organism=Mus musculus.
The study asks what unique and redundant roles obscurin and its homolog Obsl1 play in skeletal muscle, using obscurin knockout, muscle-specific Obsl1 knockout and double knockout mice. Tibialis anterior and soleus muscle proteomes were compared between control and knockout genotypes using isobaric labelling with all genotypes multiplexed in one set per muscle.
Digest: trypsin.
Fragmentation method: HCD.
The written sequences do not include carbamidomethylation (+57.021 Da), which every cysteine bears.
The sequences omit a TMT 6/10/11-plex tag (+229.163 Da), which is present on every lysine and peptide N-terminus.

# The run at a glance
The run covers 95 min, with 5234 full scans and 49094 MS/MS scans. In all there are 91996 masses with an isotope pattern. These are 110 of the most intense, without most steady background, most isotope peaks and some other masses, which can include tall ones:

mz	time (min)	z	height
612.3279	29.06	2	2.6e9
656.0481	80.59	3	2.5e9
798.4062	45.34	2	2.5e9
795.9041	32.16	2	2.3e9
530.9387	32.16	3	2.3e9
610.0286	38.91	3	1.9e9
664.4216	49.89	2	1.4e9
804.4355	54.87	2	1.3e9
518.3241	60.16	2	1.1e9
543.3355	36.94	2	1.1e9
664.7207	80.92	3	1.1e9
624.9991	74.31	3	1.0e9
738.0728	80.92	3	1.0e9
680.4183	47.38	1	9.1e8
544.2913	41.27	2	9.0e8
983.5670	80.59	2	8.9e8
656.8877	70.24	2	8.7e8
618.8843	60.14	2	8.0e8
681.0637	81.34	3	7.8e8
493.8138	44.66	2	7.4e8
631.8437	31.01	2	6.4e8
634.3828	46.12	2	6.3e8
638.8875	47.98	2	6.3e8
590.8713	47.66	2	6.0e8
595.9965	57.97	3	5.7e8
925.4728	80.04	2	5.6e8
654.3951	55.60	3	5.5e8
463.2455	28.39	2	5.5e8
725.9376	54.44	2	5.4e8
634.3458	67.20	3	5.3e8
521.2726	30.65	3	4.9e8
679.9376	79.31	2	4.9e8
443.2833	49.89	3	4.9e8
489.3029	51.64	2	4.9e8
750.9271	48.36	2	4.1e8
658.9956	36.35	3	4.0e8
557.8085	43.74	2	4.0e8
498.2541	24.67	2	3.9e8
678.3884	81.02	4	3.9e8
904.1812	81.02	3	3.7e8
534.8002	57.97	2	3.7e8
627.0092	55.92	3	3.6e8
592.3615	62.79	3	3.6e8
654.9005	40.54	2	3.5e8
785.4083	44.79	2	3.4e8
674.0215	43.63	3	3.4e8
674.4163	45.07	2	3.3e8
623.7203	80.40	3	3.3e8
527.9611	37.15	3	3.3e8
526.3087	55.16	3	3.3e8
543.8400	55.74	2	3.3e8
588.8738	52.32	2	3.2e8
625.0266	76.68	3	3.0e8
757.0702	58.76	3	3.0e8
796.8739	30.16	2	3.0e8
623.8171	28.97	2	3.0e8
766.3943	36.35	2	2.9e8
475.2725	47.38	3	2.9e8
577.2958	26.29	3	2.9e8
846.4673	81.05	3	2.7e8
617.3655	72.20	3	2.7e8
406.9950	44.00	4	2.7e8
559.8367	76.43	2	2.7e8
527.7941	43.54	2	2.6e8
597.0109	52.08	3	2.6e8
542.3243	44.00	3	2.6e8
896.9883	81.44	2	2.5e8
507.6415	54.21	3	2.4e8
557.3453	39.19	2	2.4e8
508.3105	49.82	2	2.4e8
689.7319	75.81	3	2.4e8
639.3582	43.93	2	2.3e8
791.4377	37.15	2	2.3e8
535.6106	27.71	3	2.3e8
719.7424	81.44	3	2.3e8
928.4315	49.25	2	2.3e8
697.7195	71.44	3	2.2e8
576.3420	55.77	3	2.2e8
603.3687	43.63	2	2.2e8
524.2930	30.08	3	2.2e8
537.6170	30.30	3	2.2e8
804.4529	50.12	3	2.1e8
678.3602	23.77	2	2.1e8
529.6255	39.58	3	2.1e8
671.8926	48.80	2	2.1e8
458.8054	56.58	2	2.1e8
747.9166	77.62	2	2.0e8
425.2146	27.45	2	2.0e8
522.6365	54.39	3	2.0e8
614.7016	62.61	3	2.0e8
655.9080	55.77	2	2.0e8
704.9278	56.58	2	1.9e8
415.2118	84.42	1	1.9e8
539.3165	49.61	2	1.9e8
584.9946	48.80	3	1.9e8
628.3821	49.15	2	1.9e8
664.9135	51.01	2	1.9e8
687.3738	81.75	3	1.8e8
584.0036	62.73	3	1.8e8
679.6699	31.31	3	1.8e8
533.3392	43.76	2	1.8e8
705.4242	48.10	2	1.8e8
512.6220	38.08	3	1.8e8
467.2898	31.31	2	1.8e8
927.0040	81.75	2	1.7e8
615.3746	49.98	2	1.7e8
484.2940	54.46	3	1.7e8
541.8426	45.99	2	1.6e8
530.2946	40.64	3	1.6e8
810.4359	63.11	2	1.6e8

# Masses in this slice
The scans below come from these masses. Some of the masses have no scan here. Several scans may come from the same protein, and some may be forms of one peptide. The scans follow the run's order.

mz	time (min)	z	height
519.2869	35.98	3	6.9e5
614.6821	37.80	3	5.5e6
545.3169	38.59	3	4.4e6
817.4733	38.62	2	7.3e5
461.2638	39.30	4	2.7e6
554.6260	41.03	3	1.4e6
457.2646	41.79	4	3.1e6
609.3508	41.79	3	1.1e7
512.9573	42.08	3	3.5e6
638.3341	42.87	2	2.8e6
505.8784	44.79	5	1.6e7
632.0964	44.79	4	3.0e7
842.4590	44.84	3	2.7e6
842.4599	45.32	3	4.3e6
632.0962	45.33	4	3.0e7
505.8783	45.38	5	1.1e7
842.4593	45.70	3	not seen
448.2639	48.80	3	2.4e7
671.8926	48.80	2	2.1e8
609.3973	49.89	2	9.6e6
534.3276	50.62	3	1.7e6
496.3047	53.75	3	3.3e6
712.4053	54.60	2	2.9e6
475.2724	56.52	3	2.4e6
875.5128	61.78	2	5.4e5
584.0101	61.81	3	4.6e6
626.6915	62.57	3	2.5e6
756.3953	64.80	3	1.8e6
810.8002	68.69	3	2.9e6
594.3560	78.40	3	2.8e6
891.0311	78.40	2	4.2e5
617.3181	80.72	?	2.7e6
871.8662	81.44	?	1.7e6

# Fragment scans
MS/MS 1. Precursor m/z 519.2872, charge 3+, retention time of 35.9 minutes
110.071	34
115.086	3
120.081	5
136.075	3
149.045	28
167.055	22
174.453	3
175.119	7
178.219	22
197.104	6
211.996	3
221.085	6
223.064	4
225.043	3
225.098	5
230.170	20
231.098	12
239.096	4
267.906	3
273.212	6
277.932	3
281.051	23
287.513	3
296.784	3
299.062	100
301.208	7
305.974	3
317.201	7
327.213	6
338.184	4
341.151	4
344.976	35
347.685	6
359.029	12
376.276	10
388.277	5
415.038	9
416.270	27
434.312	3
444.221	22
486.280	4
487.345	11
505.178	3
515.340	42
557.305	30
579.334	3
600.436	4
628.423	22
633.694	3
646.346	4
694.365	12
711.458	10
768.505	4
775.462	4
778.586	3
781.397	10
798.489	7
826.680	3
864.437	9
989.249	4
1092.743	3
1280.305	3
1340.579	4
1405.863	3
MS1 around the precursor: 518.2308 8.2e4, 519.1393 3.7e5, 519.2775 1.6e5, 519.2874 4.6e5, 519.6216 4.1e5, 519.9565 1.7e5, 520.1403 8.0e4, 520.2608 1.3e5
Labelled peaks: 231.098 (y2) | 444.221 (y4) | 557.305 (y5) | 694.365 (y6) | 347.685 (y6(2+)) | 781.397 (y7) | 317.201 (b1) | 416.270 (b2) | 515.340 (b3) | 628.423 (b4) | 775.462 (b5) | 864.437 (y8-CH4SO) | 711.458 (b5-CH4SO) | 798.489 (b6-CH4SO) | 388.277 (a2) | 487.345 (a3) | 327.213 (internal LGR) | 338.184 (internal SHL) | 110.071 (immonium H) | 230.170 (tag ion)
Best match: SVVLM[+15.9949]SHLGRPD
Chance of being right: 99%
From: Phosphoglycerate kinase 1 (Pgk1, P09411) (or a close relative)

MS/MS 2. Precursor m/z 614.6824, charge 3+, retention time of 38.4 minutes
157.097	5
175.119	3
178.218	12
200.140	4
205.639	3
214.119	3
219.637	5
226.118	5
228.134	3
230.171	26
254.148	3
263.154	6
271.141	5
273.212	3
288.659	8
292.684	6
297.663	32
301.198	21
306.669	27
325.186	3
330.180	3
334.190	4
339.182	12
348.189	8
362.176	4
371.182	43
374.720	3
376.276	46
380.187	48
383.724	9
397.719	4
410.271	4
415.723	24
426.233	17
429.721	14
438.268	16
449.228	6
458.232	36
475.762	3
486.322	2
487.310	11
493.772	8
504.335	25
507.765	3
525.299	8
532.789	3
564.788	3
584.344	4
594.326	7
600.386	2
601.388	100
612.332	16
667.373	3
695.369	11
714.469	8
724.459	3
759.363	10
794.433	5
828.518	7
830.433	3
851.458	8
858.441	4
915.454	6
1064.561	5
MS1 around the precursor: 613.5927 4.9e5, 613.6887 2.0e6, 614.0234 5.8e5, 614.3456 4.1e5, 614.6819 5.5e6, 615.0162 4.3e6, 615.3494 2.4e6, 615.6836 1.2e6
Labelled peaks: 376.276 (y1) | 504.335 (y2) | 601.388 (y3) | 301.198 (y3(2+)) | 714.469 (y4) | 828.518 (y5) | 438.268 (b2) | 219.637 (b2(2+)) | 525.299 (b3) | 263.154 (b3(2+)) | 612.332 (b4) | 306.669 (b4(2+)) | 759.363 (b5) | 380.187 (b5(2+)) | 858.441 (b6) | 429.721 (b6(2+)) | 915.454 (b7) | 458.232 (b7(2+)) | 507.765 (b8(2+)) | 564.788 (b9(2+)) | 486.322 (y2-H2O) | 487.310 (y2-NH3) | 292.684 (y3-NH3(2+)) | 254.148 (b3-H2O(2+)) | 594.326 (b4-H2O) | 297.663 (b4-H2O(2+)) | 695.369 (b5-CH4SO) | 371.182 (b5-H2O(2+)) | 794.433 (b6-CH4SO) | 851.458 (b7-CH4SO) | 449.228 (b7-H2O(2+)) | 273.212 (a1) | 410.271 (a2) | 157.097 (internal VG) | 200.140 (internal NL-CO) | 214.119 (internal VN) | 226.118 (internal PQ) | 228.134 (internal NL) | 271.141 (internal GVN) | 325.186 (internal NLP) | 230.171 (tag ion)
Best match: AHSSM[+15.9949]VGVNLPQK
Chance of being right: 99%
From: Phosphoglycerate kinase 1 (Pgk1, P09411)

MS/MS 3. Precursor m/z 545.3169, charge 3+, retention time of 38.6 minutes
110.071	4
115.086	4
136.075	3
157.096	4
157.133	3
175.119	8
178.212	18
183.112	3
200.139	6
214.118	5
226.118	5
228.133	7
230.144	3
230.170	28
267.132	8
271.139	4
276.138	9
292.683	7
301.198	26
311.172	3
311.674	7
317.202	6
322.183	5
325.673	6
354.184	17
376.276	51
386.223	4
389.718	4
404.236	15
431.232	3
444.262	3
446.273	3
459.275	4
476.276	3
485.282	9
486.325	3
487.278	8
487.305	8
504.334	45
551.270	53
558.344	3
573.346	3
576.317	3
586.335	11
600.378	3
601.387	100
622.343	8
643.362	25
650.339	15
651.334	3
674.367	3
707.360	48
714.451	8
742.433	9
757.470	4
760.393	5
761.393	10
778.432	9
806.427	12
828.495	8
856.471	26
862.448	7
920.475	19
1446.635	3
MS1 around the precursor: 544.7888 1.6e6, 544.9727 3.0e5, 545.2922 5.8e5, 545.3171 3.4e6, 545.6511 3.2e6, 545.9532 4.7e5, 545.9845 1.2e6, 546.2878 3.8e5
Compared with scan 2, this peptide measures about 208.10 Da lighter. Shared peaks include that scan's y1, y2, y3 and y3(2+). Moved by the same mass: that scan's b3 to 317.202 (b1 here), b4 to 404.236 (b2 here), b5 to 551.270 (b3 here), b6 to 650.339 (b4 here), b7 to 707.360 (b5 here).
Labelled peaks: 376.276 (y1) | 504.334 (y2) | 601.387 (y3) | 301.198 (y3(2+)) | 317.202 (b1) | 404.236 (b2) | 551.270 (b3) | 650.339 (b4) | 707.360 (b5) | 806.427 (b6) | 920.475 (b7) | 486.325 (y2-H2O) | 487.305 (y2-NH3) | 292.683 (y3-NH3(2+)) | 386.223 (b2-H2O) | 643.362 (b5-CH4SO) | 742.433 (b6-CH4SO) | 856.471 (b7-CH4SO) | 622.343 (a4) | 778.432 (a6) | 157.096 (internal VG) | 200.139 (internal NL-CO) | 214.118 (internal VN) | 226.118 (internal PQ) | 228.133 (internal NL) | 271.139 (internal GVN) | 230.170 (tag ion)
Best match: SSM[+15.9949]VGVNLPQK
Chance of being right: 99%
From: Phosphoglycerate kinase 1 (Pgk1, P09411)

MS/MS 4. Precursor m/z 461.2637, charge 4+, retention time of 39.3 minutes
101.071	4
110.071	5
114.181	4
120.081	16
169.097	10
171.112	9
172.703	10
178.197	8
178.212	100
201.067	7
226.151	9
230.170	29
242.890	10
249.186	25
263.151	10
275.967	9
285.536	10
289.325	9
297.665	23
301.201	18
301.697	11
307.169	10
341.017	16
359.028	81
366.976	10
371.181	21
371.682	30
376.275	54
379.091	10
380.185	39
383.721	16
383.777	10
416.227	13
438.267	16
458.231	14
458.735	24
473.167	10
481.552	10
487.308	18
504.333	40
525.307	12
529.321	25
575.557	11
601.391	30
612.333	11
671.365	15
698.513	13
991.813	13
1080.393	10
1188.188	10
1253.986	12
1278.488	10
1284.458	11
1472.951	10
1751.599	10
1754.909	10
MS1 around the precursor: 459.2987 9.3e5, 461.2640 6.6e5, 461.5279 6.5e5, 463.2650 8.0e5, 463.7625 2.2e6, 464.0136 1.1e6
Same neutral mass as scan 2, in a different charge state. The peaks in common include that scan's b3, b3(2+), b4, b5(2+), b7(2+), y1, y2 and y3.
Labelled peaks: 376.275 (y1) | 504.333 (y2) | 601.391 (y3) | 301.201 (b1) | 438.267 (b2) | 525.307 (b3) | 263.151 (b3(2+)) | 612.333 (b4) | 380.185 (b5(2+)) | 458.231 (b7(2+)) | 487.308 (y2-NH3) | 297.665 (b4-H2O(2+)) | 371.181 (b5-H2O(2+)) | 101.071 (immonium Q) | 110.071 (immonium H) | 230.170 (tag ion)
Best match: AHSSM[+15.9949]VGVNLPQK
Chance of being right: 99%
From: Phosphoglycerate kinase 1 (Pgk1, P09411)

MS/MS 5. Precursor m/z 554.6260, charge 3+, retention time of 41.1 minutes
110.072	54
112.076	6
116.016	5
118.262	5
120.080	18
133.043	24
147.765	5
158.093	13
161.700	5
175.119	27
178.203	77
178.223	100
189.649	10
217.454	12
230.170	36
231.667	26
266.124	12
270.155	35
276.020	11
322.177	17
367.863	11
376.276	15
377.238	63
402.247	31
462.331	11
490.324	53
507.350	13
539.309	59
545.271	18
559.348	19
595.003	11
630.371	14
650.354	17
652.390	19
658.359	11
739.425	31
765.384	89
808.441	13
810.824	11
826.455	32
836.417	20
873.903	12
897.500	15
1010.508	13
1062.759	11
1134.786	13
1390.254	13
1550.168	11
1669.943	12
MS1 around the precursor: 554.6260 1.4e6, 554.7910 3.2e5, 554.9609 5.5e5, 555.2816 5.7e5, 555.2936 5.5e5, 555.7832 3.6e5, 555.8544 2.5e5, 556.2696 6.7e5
Labelled peaks: 175.119 (y1) | 402.247 (y3) | 539.309 (y4) | 270.155 (y4(2+)) | 652.390 (y5) | 739.425 (y6) | 826.455 (y7) | 897.500 (y8) | 377.238 (b1) | 490.324 (b2) | 650.354 (b3) | 765.384 (b4) | 836.417 (b5) | 158.093 (y1-NH3) | 808.441 (y7-H2O) | 462.331 (a2) | 266.124 (internal HQ) | 110.072 (immonium H) | 120.080 (immonium F) | 133.043 (immonium C(cam)) | 230.170 (tag ion)
Best match: FICDASSLHQVR
Chance of being right: 99%
From: Translational activator of cytochrome c oxidase 1 (Taco1, Q8K0Z7)

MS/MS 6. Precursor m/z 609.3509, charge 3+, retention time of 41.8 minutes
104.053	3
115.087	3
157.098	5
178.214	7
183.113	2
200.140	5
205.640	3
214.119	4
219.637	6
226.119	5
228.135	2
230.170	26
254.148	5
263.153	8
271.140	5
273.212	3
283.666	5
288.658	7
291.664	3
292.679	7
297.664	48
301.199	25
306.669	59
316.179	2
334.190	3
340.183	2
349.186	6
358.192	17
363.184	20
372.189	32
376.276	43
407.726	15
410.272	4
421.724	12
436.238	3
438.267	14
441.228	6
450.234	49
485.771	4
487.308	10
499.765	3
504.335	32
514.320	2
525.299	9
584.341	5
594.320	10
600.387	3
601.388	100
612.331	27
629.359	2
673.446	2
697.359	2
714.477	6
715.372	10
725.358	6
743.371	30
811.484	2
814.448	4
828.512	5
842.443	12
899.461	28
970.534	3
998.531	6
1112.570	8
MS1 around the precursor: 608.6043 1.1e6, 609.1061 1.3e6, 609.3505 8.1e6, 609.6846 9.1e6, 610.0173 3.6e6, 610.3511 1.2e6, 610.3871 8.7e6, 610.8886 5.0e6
Relative to scan 2, the neutral mass is about 15.99 Da lighter. Shared peaks include that scan's b4, b4(2+), y1, y2, y3, y3(2+), y4 and y5. Moved by the same mass, divided by the ion's charge: scan 2's b5 to 743.371, b5(2+) to 372.189, b6 to 842.443, b6(2+) to 421.724, b7 to 899.461.
Labelled peaks: 376.276 (y1) | 504.335 (y2) | 601.388 (y3) | 301.199 (y3(2+)) | 714.477 (y4) | 828.512 (y5) | 438.267 (b2) | 219.637 (b2(2+)) | 525.299 (b3) | 263.153 (b3(2+)) | 612.331 (b4) | 306.669 (b4(2+)) | 743.371 (b5) | 372.189 (b5(2+)) | 842.443 (b6) | 421.724 (b6(2+)) | 899.461 (b7) | 450.234 (b7(2+)) | 998.531 (b8) | 499.765 (b8(2+)) | 1112.570 (b9) | 487.308 (y2-NH3) | 811.484 (y5-NH3) | 254.148 (b3-H2O(2+)) | 594.320 (b4-H2O) | 297.664 (b4-H2O(2+)) | 725.358 (b5-H2O) | 363.184 (b5-H2O(2+)) | 441.228 (b7-H2O(2+)) | 273.212 (a1) | 410.272 (a2) | 715.372 (a5) | 814.448 (a6) | 970.534 (a8) | 157.098 (internal VG) | 200.140 (internal NL-CO) | 214.119 (internal VN) | 226.119 (internal PQ) | 228.135 (internal NL) | 271.140 (internal GVN) | 104.053 (immonium M) | 230.170 (tag ion)
Best match: AHSSMVGVNLPQK
Chance of being right: 99%
From: Phosphoglycerate kinase 1 (Pgk1, P09411)

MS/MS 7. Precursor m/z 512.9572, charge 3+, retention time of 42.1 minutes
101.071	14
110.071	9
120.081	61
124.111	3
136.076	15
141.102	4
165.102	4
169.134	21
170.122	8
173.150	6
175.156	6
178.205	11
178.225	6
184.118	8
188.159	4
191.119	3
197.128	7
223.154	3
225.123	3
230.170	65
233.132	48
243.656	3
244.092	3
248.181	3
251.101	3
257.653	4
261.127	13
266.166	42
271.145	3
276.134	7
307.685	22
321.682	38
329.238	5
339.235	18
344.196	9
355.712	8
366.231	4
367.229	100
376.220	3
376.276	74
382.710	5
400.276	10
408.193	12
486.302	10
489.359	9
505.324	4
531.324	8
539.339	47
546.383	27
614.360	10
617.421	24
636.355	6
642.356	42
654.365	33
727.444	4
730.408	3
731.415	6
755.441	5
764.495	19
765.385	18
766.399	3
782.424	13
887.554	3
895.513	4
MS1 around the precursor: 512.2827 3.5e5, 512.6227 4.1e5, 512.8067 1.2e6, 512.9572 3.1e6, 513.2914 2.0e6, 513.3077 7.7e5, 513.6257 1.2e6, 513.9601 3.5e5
Labelled peaks: 376.276 (y1) | 539.339 (y2) | 654.365 (y3) | 782.424 (y4) | 895.513 (y5) | 367.229 (b1) | 184.118 (b1(2+)) | 257.653 (b2(2+)) | 642.356 (b3) | 321.682 (b3(2+)) | 755.441 (b4) | 636.355 (y3-H2O) | 382.710 (y4-H2O(2+)) | 339.235 (a1) | 486.302 (a2) | 614.360 (a3) | 727.444 (a4) | 244.092 (internal QD) | 276.134 (internal FQ) | 101.071 (immonium Q) | 110.071 (immonium H) | 120.081 (immonium F) | 136.076 (immonium Y) | 230.170 (tag ion)
Best match: HFQLQDYK
Chance of being right: 99%
From: Protein unc-45 homolog B (Unc45b, Q8CGY6)

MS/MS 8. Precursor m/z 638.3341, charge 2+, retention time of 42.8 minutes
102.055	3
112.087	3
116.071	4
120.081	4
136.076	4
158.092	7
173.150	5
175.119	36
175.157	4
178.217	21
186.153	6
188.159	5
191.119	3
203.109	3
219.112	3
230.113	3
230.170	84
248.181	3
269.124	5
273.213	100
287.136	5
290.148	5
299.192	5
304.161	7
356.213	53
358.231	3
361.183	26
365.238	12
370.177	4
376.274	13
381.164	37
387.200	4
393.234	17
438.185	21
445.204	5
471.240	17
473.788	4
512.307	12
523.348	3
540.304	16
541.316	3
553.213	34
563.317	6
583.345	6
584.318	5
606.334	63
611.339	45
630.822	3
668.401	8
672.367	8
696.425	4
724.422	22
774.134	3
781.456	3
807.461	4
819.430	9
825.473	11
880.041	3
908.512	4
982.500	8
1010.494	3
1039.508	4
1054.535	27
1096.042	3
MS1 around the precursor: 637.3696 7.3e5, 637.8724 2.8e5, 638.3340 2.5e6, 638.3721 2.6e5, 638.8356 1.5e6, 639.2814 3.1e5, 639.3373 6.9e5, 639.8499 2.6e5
Labelled peaks: 175.119 (y1) | 304.161 (y2) | 393.234 (b1) | 540.304 (b2) | 611.339 (b3) | 724.422 (b4) | 825.473 (b5) | 158.092 (y1-NH3) | 287.136 (y2-NH3) | 387.200 (y3-CH4SO) | 672.367 (y6-CH4SO) | 807.461 (b5-H2O) | 908.512 (b6-CH4SO) | 365.238 (a1) | 512.307 (a2) | 583.345 (a3) | 696.425 (a4) | 606.334 (prec-CH4SO(2+)) | 102.055 (immonium E) | 112.087 (immonium R-NH3) | 120.081 (immonium F) | 136.076 (immonium Y) | 230.170 (tag ion)
Best match: YFAITM[+15.9949]ER
Chance of being right: 99%
From: Succinate--CoA ligase [ADP-forming] subunit beta, mitochondrial (Sucla2, Q9Z2I9)

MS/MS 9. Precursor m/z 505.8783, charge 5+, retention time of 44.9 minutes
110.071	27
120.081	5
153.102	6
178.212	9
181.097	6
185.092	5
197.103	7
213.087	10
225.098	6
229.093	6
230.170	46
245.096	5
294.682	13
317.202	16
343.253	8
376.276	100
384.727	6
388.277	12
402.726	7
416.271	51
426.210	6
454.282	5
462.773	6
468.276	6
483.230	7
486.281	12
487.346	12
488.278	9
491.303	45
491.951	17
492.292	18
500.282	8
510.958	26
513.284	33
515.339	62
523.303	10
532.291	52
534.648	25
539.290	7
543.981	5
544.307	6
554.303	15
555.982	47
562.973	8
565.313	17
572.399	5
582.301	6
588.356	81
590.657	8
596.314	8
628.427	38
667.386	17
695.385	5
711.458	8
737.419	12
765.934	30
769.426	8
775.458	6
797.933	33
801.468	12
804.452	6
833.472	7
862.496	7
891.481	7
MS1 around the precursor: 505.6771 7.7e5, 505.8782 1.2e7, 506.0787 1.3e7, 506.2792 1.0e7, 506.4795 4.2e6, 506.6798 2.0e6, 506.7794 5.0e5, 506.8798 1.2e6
Against scan 1, the neutral mass is about 969.52 Da heavier. The peaks in common include that scan's b1, b2, b3, b4 and b5.
Labelled peaks: 376.276 (y1) | 491.303 (y2) | 588.356 (y3) | 294.682 (y3(2+)) | 317.202 (b1) | 416.271 (b2) | 515.339 (b3) | 628.427 (b4) | 775.458 (b5) | 862.496 (b6) | 500.282 (b7(2+)) | 769.426 (b12(2+)) | 513.284 (b12(3+)) | 797.933 (b13(2+)) | 532.291 (b13(3+)) | 565.313 (b14(3+)) | 711.458 (b5-CH4SO) | 388.277 (a2) | 487.346 (a3) | 185.092 (internal PD-CO) | 197.103 (internal SH-CO) | 213.087 (internal PD) | 225.098 (internal SH) | 245.096 (internal PM[+15.9949]) | 426.210 (internal GRPD) | 110.071 (immonium H) | 230.170 (tag ion)
Best match: SVVLM[+15.9949]SHLGRPDGVPM[+15.9949]PDK
Chance of being right: 99%
From: Phosphoglycerate kinase 1 (Pgk1, P09411)

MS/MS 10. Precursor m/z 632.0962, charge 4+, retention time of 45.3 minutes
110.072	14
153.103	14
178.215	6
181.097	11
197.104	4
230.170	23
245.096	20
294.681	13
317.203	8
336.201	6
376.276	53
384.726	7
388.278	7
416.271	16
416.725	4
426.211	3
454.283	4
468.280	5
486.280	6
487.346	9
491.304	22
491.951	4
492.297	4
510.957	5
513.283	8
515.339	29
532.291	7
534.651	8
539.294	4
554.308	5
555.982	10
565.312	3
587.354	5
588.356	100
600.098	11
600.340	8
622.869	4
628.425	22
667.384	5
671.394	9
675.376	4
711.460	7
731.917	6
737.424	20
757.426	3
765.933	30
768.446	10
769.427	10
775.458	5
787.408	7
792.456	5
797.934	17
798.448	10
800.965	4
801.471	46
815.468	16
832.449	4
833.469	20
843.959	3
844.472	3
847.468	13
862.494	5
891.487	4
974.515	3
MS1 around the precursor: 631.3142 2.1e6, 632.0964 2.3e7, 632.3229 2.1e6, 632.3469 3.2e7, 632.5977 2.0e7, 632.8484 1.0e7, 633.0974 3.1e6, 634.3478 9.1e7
The same neutral mass as scan 9, at another charge and at about the same time. Recurring here: scan 9's b12(3+), b13(2+), b13(3+), b14(3+), y1, y2, y3 and y3(2+).
Labelled peaks: 376.276 (y1) | 491.304 (y2) | 588.356 (y3) | 294.681 (y3(2+)) | 832.449 (y5) | 416.725 (y5(2+)) | 317.203 (b1) | 416.271 (b2) | 515.339 (b3) | 628.425 (b4) | 775.458 (b5) | 862.494 (b6) | 769.427 (b12(2+)) | 513.283 (b12(3+)) | 797.934 (b13(2+)) | 532.291 (b13(3+)) | 847.468 (b14(2+)) | 565.312 (b14(3+)) | 671.394 (y4-CH4SO) | 768.446 (y5-CH4SO) | 384.726 (y5-CH4SO(2+)) | 711.460 (b5-CH4SO) | 388.278 (a2) | 487.346 (a3) | 245.096 (internal PM[+15.9949]) | 426.211 (internal GRPD) | 110.072 (immonium H) | 230.170 (tag ion)
Best match: SVVLM[+15.9949]SHLGRPDGVPM[+15.9949]PDK
Chance of being right: 99%
From: Phosphoglycerate kinase 1 (Pgk1, P09411)

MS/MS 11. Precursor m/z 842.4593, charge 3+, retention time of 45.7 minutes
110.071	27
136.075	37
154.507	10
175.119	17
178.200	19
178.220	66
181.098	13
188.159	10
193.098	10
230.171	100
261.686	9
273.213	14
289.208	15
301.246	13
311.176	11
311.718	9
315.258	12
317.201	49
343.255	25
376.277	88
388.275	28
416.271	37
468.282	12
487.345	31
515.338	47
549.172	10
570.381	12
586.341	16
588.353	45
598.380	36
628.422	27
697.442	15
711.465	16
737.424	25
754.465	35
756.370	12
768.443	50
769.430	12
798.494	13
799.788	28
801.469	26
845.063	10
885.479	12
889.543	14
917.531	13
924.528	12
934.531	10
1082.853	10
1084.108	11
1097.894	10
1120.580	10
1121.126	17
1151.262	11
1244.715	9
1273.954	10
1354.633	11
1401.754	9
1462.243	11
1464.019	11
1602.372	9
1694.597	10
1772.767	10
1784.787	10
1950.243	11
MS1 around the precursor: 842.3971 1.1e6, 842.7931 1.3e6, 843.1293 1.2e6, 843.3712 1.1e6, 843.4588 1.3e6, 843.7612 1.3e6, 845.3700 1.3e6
Same neutral mass as scan 10, at another charge and at about the same time. Recurring here: scan 10's b1, b2, b3, b4, y1 and y3.
Labelled peaks: 376.277 (y1) | 588.353 (y3) | 317.201 (b1) | 416.271 (b2) | 515.338 (b3) | 628.422 (b4) | 768.443 (y5-CH4SO) | 924.528 (y7-CH4SO) | 798.494 (b6-CH4SO) | 289.208 (a1) | 388.275 (a2) | 487.345 (a3) | 110.071 (immonium H) | 230.171 (tag ion)
Best match: SVVLM[+15.9949]SHLGRPDGVPM[+15.9949]PDK
Chance of being right: 90%
From: Phosphoglycerate kinase 1 (Pgk1, P09411)

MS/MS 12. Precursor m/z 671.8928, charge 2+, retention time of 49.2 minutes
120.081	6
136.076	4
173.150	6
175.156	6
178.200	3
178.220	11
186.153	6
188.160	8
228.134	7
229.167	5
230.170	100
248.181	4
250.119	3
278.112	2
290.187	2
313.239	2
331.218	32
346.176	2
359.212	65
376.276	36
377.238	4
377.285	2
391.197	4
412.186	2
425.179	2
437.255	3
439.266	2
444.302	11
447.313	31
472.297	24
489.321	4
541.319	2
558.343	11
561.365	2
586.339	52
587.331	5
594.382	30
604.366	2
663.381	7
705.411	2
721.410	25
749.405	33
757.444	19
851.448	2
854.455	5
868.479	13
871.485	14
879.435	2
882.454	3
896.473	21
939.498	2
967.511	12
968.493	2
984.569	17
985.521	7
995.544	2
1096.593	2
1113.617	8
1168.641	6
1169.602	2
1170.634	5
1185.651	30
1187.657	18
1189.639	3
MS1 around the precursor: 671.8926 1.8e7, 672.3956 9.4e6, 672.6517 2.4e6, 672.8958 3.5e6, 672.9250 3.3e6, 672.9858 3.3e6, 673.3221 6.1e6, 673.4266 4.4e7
Labelled peaks: 376.276 (y1) | 447.313 (y2) | 594.382 (y3) | 757.444 (y4) | 871.485 (y5) | 984.569 (y6) | 359.212 (b1) | 472.297 (b2) | 586.339 (b3) | 749.405 (b4) | 896.473 (b5) | 967.511 (b6) | 854.455 (y5-NH3) | 331.218 (a1) | 444.302 (a2) | 558.343 (a3) | 721.410 (a4) | 868.479 (a5) | 663.381 (prec-NH3(2+)) | 228.134 (internal LN) | 250.119 (internal NY-CO) | 278.112 (internal NY) | 391.197 (internal LNY) | 425.179 (internal NYF) | 120.081 (immonium F) | 136.076 (immonium Y) | 230.170 (tag ion)
Best match: ELNYFAK
Chance of being right: 99%
From: Phosphoglycerate kinase 1 (Pgk1, P09411)

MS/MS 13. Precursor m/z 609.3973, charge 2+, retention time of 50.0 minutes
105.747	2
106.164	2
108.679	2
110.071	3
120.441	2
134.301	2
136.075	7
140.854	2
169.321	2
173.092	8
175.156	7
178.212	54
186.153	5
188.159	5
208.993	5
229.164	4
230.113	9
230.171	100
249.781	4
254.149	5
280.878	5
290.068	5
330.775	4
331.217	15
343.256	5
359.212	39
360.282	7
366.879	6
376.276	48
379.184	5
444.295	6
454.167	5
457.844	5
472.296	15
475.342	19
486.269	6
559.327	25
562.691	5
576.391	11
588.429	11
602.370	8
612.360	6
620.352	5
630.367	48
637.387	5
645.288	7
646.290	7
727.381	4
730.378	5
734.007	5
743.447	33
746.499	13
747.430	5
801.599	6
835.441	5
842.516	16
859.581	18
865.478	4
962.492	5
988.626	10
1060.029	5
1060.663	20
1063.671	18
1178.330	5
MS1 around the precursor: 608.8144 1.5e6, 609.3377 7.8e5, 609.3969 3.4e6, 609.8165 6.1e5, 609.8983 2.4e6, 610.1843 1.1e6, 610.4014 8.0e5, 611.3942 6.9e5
Labelled peaks: 376.276 (y1) | 475.342 (y2) | 588.429 (y3) | 746.499 (y5) | 859.581 (y6) | 359.212 (b1) | 472.296 (b2) | 559.327 (b3) | 630.367 (b4) | 743.447 (b5) | 842.516 (b6) | 612.360 (b4-H2O) | 331.217 (a1) | 444.295 (a2) | 602.370 (a4) | 230.171 (tag ion)
Best match: ELSALVK
Chance of being right: 99%
From: Protein SGT1 homolog (Sugt1, Q9CX34)

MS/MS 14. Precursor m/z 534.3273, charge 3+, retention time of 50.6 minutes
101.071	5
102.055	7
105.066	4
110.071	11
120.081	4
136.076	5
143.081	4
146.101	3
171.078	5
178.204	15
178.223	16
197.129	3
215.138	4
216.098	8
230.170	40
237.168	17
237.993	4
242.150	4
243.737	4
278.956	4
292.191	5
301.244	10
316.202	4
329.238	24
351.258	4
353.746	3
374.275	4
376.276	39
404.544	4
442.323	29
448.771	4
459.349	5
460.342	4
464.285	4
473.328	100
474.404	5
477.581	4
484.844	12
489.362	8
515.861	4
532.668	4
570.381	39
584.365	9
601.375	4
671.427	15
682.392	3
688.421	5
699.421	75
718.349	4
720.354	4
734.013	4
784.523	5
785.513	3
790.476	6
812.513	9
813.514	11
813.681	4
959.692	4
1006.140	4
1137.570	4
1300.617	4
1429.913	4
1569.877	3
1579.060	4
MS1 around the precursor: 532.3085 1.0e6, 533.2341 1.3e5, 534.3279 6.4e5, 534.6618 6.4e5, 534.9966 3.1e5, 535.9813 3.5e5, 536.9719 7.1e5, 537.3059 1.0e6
Labelled peaks: 376.276 (y1) | 473.328 (y2) | 237.168 (y2(2+)) | 688.421 (y4) | 329.238 (b1) | 442.323 (b2) | 570.381 (b3) | 699.421 (b4) | 812.513 (b5) | 584.365 (y3-NH3) | 682.392 (b4-NH3) | 301.244 (a1) | 671.427 (a4) | 197.129 (internal IT-H2O) | 215.138 (internal IT) | 216.098 (internal SQ) | 242.150 (internal LQ) | 101.071 (immonium Q) | 102.055 (immonium E) | 230.170 (tag ion)
Best match: VLQEITSQPK
Chance of being right: 99%
From: Cullin-associated NEDD8-dissociated protein 1 (Cand1, Q6ZQ38)

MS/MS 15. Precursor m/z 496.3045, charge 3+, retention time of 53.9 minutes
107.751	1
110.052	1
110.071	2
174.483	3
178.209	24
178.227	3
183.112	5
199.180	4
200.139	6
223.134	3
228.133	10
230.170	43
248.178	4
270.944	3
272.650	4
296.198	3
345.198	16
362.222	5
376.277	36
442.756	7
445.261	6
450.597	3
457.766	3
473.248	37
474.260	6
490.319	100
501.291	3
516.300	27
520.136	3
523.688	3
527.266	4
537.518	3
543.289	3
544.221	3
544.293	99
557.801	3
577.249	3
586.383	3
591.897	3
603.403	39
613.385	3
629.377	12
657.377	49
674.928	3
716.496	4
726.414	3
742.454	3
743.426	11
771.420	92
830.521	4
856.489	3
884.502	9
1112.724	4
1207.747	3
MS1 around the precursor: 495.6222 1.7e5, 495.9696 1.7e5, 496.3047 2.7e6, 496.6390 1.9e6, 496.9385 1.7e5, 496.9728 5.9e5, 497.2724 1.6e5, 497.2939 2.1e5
Labelled peaks: 376.277 (y1) | 490.319 (y2) | 603.403 (y3) | 830.521 (y5) | 345.198 (b1) | 544.293 (b3) | 657.377 (b4) | 771.420 (b5) | 884.502 (b6) | 586.383 (y3-NH3) | 527.266 (b3-NH3) | 445.261 (a2) | 516.300 (a3) | 743.426 (a5) | 200.139 (internal LN-CO) | 228.133 (internal LN) | 230.170 (tag ion)
Best match: DQALNLLNK
Chance of being right: 99%
From: Protein unc-45 homolog B (Unc45b, Q8CGY6)

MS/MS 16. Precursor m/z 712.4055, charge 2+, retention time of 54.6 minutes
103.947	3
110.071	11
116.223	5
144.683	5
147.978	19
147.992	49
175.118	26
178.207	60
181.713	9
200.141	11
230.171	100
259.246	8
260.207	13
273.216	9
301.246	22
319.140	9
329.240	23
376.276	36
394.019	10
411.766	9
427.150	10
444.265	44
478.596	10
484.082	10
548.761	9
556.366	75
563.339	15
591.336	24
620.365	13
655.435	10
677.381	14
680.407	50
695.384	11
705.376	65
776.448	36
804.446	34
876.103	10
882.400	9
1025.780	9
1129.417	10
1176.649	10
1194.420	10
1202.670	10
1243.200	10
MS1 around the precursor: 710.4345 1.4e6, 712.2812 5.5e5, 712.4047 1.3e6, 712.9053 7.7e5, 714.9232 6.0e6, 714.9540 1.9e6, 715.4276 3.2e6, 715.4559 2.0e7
Labelled peaks: 376.276 (y1) | 620.365 (y3) | 329.240 (b1) | 444.265 (b2) | 591.336 (b3) | 705.376 (b4) | 804.446 (b5) | 556.366 (y3-CH4SO) | 655.435 (y4-CH4SO) | 301.246 (a1) | 563.339 (a3) | 677.381 (a4) | 776.448 (a5) | 680.407 (prec-CH4SO(2+)) | 230.171 (tag ion)
Best match: VDFNVPM[+15.9949]K
Chance of being right: 99%
From: Phosphoglycerate kinase 1 (Pgk1, P09411) (or a close relative)

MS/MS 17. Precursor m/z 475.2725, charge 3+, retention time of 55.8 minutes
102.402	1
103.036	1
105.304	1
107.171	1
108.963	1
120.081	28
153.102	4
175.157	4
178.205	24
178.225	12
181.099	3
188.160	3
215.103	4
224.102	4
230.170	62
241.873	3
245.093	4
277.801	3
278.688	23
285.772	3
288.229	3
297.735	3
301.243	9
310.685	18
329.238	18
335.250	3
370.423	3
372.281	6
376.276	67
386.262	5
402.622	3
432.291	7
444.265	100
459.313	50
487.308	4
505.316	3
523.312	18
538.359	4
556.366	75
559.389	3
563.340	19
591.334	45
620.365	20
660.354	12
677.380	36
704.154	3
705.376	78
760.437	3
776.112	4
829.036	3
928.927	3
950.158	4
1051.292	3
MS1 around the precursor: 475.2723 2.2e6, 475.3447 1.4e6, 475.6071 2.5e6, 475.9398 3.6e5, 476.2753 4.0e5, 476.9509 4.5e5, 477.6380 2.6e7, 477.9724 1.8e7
Same neutral mass as scan 16, in a different charge state. Shared peaks include that scan's b1, b2, b3, b4, y1 and y3.
Labelled peaks: 376.276 (y1) | 523.312 (y2) | 620.365 (y3) | 310.685 (y3(2+)) | 329.238 (b1) | 444.265 (b2) | 591.334 (b3) | 705.376 (b4) | 459.313 (y2-CH4SO) | 556.366 (y3-CH4SO) | 278.688 (y3-CH4SO(2+)) | 301.243 (a1) | 563.340 (a3) | 677.380 (a4) | 245.093 (internal PM[+15.9949]) | 120.081 (immonium F) | 230.170 (tag ion)
Best match: VDFNVPM[+15.9949]K
Chance of being right: 99%
From: Phosphoglycerate kinase 1 (Pgk1, P09411) (or a close relative)

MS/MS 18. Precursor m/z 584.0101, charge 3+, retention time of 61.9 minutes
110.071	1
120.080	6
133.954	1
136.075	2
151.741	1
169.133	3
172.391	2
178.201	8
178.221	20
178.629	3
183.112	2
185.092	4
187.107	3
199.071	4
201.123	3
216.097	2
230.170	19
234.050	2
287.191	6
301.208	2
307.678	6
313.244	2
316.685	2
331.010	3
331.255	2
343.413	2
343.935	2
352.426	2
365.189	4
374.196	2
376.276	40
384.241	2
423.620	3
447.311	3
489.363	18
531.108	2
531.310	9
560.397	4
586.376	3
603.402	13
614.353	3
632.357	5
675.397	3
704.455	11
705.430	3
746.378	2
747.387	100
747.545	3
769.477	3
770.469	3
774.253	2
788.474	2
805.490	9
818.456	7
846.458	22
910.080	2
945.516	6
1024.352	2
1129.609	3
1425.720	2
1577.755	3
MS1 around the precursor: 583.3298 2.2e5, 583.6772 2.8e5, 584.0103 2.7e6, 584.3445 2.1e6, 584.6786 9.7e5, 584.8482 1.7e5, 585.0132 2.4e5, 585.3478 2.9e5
Labelled peaks: 376.276 (y1) | 489.363 (y2) | 603.402 (y3) | 704.455 (y4) | 805.490 (y5) | 287.191 (b1) | 384.241 (b2) | 531.310 (b3) | 632.357 (b4) | 747.387 (b5) | 846.458 (b6) | 945.516 (b7) | 586.376 (y3-NH3) | 788.474 (y5-NH3) | 614.353 (b4-H2O) | 1129.609 (b9-H2O) | 818.456 (a6) | 183.112 (internal VT-H2O) | 201.123 (internal VT) | 216.097 (internal TN) | 120.080 (immonium F) | 230.170 (tag ion)
Best match: GPFTDVVTTNLK
Chance of being right: 99%
From: Vesicle-associated membrane protein-associated protein A (Vapa, Q9WV55) (or a close relative)

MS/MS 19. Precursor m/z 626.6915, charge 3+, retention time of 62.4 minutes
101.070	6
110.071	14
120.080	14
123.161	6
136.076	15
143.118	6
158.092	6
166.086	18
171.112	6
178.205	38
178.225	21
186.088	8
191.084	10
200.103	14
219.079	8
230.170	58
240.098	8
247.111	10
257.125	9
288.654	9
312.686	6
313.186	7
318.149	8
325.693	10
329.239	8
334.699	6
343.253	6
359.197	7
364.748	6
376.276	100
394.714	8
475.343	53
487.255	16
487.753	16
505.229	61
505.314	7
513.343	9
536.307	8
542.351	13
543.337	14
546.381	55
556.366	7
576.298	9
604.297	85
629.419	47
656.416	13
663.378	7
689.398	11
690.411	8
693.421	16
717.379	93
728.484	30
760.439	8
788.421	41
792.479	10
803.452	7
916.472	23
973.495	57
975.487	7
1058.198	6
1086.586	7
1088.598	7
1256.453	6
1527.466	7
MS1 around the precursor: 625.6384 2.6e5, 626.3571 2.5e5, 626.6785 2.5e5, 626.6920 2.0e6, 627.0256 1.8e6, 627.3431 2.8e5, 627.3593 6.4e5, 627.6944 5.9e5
Labelled peaks: 376.276 (y1) | 475.343 (y2) | 546.381 (y3) | 693.421 (y4) | 792.479 (y5) | 505.229 (b2) | 604.297 (b3) | 717.379 (b4) | 788.421 (b5) | 916.472 (b6) | 973.495 (b7) | 1086.586 (b8) | 629.419 (y4-CH4SO) | 728.484 (y5-CH4SO) | 576.298 (a3) | 143.118 (internal GI-CO) | 158.092 (internal QG-CO) | 171.112 (internal GI) | 186.088 (internal QG) | 191.084 (internal M[+15.9949]A-CO) | 200.103 (internal AQ) | 219.079 (internal M[+15.9949]A) | 247.111 (internal VM[+15.9949]) | 257.125 (internal AQG) | 313.186 (internal IAQ) | 318.149 (internal VM[+15.9949]A) | 101.070 (immonium Q) | 230.170 (tag ion)
Best match: CDVIAQGIVM[+15.9949]AVK
Chance of being right: 99%
From: Succinate--CoA ligase [ADP-forming] subunit beta, mitochondrial (Sucla2, Q9Z2I9)

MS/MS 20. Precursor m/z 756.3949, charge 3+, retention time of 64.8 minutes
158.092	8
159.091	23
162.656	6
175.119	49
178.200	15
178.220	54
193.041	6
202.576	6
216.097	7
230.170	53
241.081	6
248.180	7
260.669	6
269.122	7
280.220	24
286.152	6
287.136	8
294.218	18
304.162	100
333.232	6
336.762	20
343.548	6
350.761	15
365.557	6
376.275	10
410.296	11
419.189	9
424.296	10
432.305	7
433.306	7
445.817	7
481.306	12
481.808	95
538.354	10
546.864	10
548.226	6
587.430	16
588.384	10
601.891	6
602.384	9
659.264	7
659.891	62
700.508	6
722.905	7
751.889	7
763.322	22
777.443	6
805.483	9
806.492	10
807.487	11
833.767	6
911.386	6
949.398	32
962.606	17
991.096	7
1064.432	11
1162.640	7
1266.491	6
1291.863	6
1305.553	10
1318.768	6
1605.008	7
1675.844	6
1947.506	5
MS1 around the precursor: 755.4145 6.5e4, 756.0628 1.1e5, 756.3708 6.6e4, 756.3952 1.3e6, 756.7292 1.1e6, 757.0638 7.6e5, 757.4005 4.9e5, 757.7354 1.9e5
Labelled peaks: 175.119 (y1) | 304.162 (y2) | 419.189 (y3) | 548.226 (y4) | 763.322 (y6) | 949.398 (y7) | 1064.432 (y8) | 1305.553 (y10) | 587.430 (b1) | 294.218 (b1(2+)) | 700.508 (b2) | 350.761 (b2(2+)) | 424.296 (b3(2+)) | 962.606 (b4) | 481.808 (b4(2+)) | 538.354 (b5(2+)) | 602.384 (b6(2+)) | 1318.768 (b7) | 659.891 (b7(2+)) | 158.092 (y1-NH3) | 286.152 (y2-H2O) | 287.136 (y2-NH3) | 659.264 (y5-NH3) | 216.097 (internal SQ) | 159.091 (immonium W) | 230.170 (tag ion)
Best match: KIFDLQDWSQEDER
Chance of being right: 99%
From: Succinate--CoA ligase [ADP-forming] subunit beta, mitochondrial (Sucla2, Q9Z2I9)

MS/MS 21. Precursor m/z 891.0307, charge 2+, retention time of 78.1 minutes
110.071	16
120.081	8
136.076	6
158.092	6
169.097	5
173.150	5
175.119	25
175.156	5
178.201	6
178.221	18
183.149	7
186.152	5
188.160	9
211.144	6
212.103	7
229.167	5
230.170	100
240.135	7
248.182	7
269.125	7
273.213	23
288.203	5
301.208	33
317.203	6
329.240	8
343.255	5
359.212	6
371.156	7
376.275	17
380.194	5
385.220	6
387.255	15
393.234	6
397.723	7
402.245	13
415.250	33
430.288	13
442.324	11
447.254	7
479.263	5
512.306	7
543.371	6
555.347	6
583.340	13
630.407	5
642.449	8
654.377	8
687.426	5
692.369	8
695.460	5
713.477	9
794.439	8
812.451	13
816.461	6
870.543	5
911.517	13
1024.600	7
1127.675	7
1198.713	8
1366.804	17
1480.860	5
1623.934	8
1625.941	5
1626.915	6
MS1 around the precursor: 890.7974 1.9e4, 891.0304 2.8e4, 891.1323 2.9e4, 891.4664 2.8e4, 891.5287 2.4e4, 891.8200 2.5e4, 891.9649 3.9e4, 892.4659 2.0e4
Labelled peaks: 175.119 (y1) | 288.203 (y2) | 402.245 (y3) | 870.543 (y7) | 1127.675 (y10) | 1198.713 (y11) | 1366.804 (y13) | 1480.860 (y14) | 301.208 (b1) | 415.250 (b2) | 512.306 (b3) | 583.340 (b4) | 654.377 (b5) | 812.451 (b7) | 911.517 (b8) | 1024.600 (b9) | 158.092 (y1-NH3) | 385.220 (y3-NH3) | 794.439 (b7-H2O) | 273.213 (a1) | 387.255 (a2) | 555.347 (a4) | 169.097 (internal PA) | 212.103 (internal NP) | 240.135 (internal PAA) | 230.170 (tag ion)
Best match: ANPAAGTVILLENLR
Chance of being right: 99%
From: Phosphoglycerate kinase 1 (Pgk1, P09411)

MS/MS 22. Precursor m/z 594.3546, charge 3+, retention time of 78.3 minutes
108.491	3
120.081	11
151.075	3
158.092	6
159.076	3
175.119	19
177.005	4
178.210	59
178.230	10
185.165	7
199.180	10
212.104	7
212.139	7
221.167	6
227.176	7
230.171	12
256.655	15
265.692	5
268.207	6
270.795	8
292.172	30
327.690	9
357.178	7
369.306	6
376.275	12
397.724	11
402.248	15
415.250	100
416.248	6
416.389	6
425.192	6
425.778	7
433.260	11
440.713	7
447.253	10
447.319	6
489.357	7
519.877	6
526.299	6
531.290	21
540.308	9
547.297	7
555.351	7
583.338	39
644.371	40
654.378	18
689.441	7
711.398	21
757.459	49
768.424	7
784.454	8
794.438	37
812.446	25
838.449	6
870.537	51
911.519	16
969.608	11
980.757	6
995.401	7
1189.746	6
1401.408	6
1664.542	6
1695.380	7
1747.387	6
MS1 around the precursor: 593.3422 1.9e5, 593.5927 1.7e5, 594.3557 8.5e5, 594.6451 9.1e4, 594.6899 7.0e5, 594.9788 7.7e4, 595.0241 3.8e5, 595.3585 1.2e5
The same neutral mass as scan 21, in a different charge state and at about the same time. The peaks in common include that scan's b2, b4, b5, b7, b8, y1, y3 and y7.
Labelled peaks: 175.119 (y1) | 402.248 (y3) | 531.290 (y4) | 644.371 (y5) | 757.459 (y6) | 870.537 (y7) | 969.608 (y8) | 415.250 (b2) | 583.338 (b4) | 654.378 (b5) | 711.398 (b6) | 812.446 (b7) | 911.519 (b8) | 158.092 (y1-NH3) | 794.438 (b7-H2O) | 784.454 (a7) | 159.076 (internal GT) | 199.180 (internal IL-CO) | 212.104 (internal NP) | 227.176 (internal IL) | 357.178 (internal LEN) | 230.171 (tag ion)
Best match: ANPAAGTVILLENLR
Chance of being right: 99%
From: Phosphoglycerate kinase 1 (Pgk1, P09411)

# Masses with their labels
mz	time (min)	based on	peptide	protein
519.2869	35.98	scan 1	SVVLM[+15.9949]SHLGRPD	Pgk1 (or a close relative)
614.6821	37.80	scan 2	AHSSM[+15.9949]VGVNLPQK	Pgk1
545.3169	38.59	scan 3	SSM[+15.9949]VGVNLPQK	Pgk1
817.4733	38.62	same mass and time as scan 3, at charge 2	SSM[+15.9949]VGVNLPQK	Pgk1
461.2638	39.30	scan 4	AHSSM[+15.9949]VGVNLPQK	Pgk1
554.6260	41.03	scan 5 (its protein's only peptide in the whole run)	FICDASSLHQVR	Taco1 (rests on one peptide)
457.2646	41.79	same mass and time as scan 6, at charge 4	AHSSMVGVNLPQK	Pgk1
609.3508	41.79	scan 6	AHSSMVGVNLPQK	Pgk1
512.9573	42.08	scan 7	HFQLQDYK	Unc45b
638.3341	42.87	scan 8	YFAITM[+15.9949]ER	Sucla2
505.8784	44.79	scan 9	SVVLM[+15.9949]SHLGRPDGVPM[+15.9949]PDK	Pgk1
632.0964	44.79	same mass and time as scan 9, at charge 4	SVVLM[+15.9949]SHLGRPDGVPM[+15.9949]PDK	Pgk1
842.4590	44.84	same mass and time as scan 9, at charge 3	SVVLM[+15.9949]SHLGRPDGVPM[+15.9949]PDK	Pgk1
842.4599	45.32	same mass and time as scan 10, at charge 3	SVVLM[+15.9949]SHLGRPDGVPM[+15.9949]PDK	Pgk1
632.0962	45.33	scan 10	SVVLM[+15.9949]SHLGRPDGVPM[+15.9949]PDK	Pgk1
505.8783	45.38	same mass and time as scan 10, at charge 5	SVVLM[+15.9949]SHLGRPDGVPM[+15.9949]PDK	Pgk1
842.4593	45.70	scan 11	SVVLM[+15.9949]SHLGRPDGVPM[+15.9949]PDK	Pgk1
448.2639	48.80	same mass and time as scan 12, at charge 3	ELNYFAK	Pgk1
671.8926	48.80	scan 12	ELNYFAK	Pgk1
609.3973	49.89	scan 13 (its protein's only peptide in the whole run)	ELSALVK	Sugt1 (rests on one peptide)
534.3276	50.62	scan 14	VLQEITSQPK	Cand1
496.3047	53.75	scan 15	DQALNLLNK	Unc45b
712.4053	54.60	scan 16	VDFNVPM[+15.9949]K	Pgk1 (or a close relative)
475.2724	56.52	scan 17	VDFNVPM[+15.9949]K	Pgk1 (or a close relative)
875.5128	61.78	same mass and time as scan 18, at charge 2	GPFTDVVTTNLK	Vapa (or a close relative)
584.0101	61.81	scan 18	GPFTDVVTTNLK	Vapa (or a close relative)
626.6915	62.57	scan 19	CDVIAQGIVM[+15.9949]AVK	Sucla2
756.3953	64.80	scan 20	KIFDLQDWSQEDER	Sucla2
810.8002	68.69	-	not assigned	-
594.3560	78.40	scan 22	ANPAAGTVILLENLR	Pgk1
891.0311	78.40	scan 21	ANPAAGTVILLENLR	Pgk1
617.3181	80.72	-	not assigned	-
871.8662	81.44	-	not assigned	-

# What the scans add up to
- Scans 1, 2, 3, 4, 6, 9, 10, 11, 12, 16, 17, 21 and 22: 7 peptides of Phosphoglycerate kinase 1 (Pgk1, P09411). These scans cover residues 23-30, 57-75, 109-123, 172-184 and 193-199 of its 417 residues. 2 of the peptides could also come from a close relative.
- Scans 7 and 15: 2 peptides of Protein unc-45 homolog B (Unc45b, Q8CGY6). These scans cover residues 16-23 and 297-305 of its 931 residues.
- Scans 8, 19 and 20: 3 peptides of Succinate--CoA ligase [ADP-forming] subunit beta, mitochondrial (Sucla2, Q9Z2I9). These scans cover residues 168-175, 287-300 and 384-396 of its 463 residues.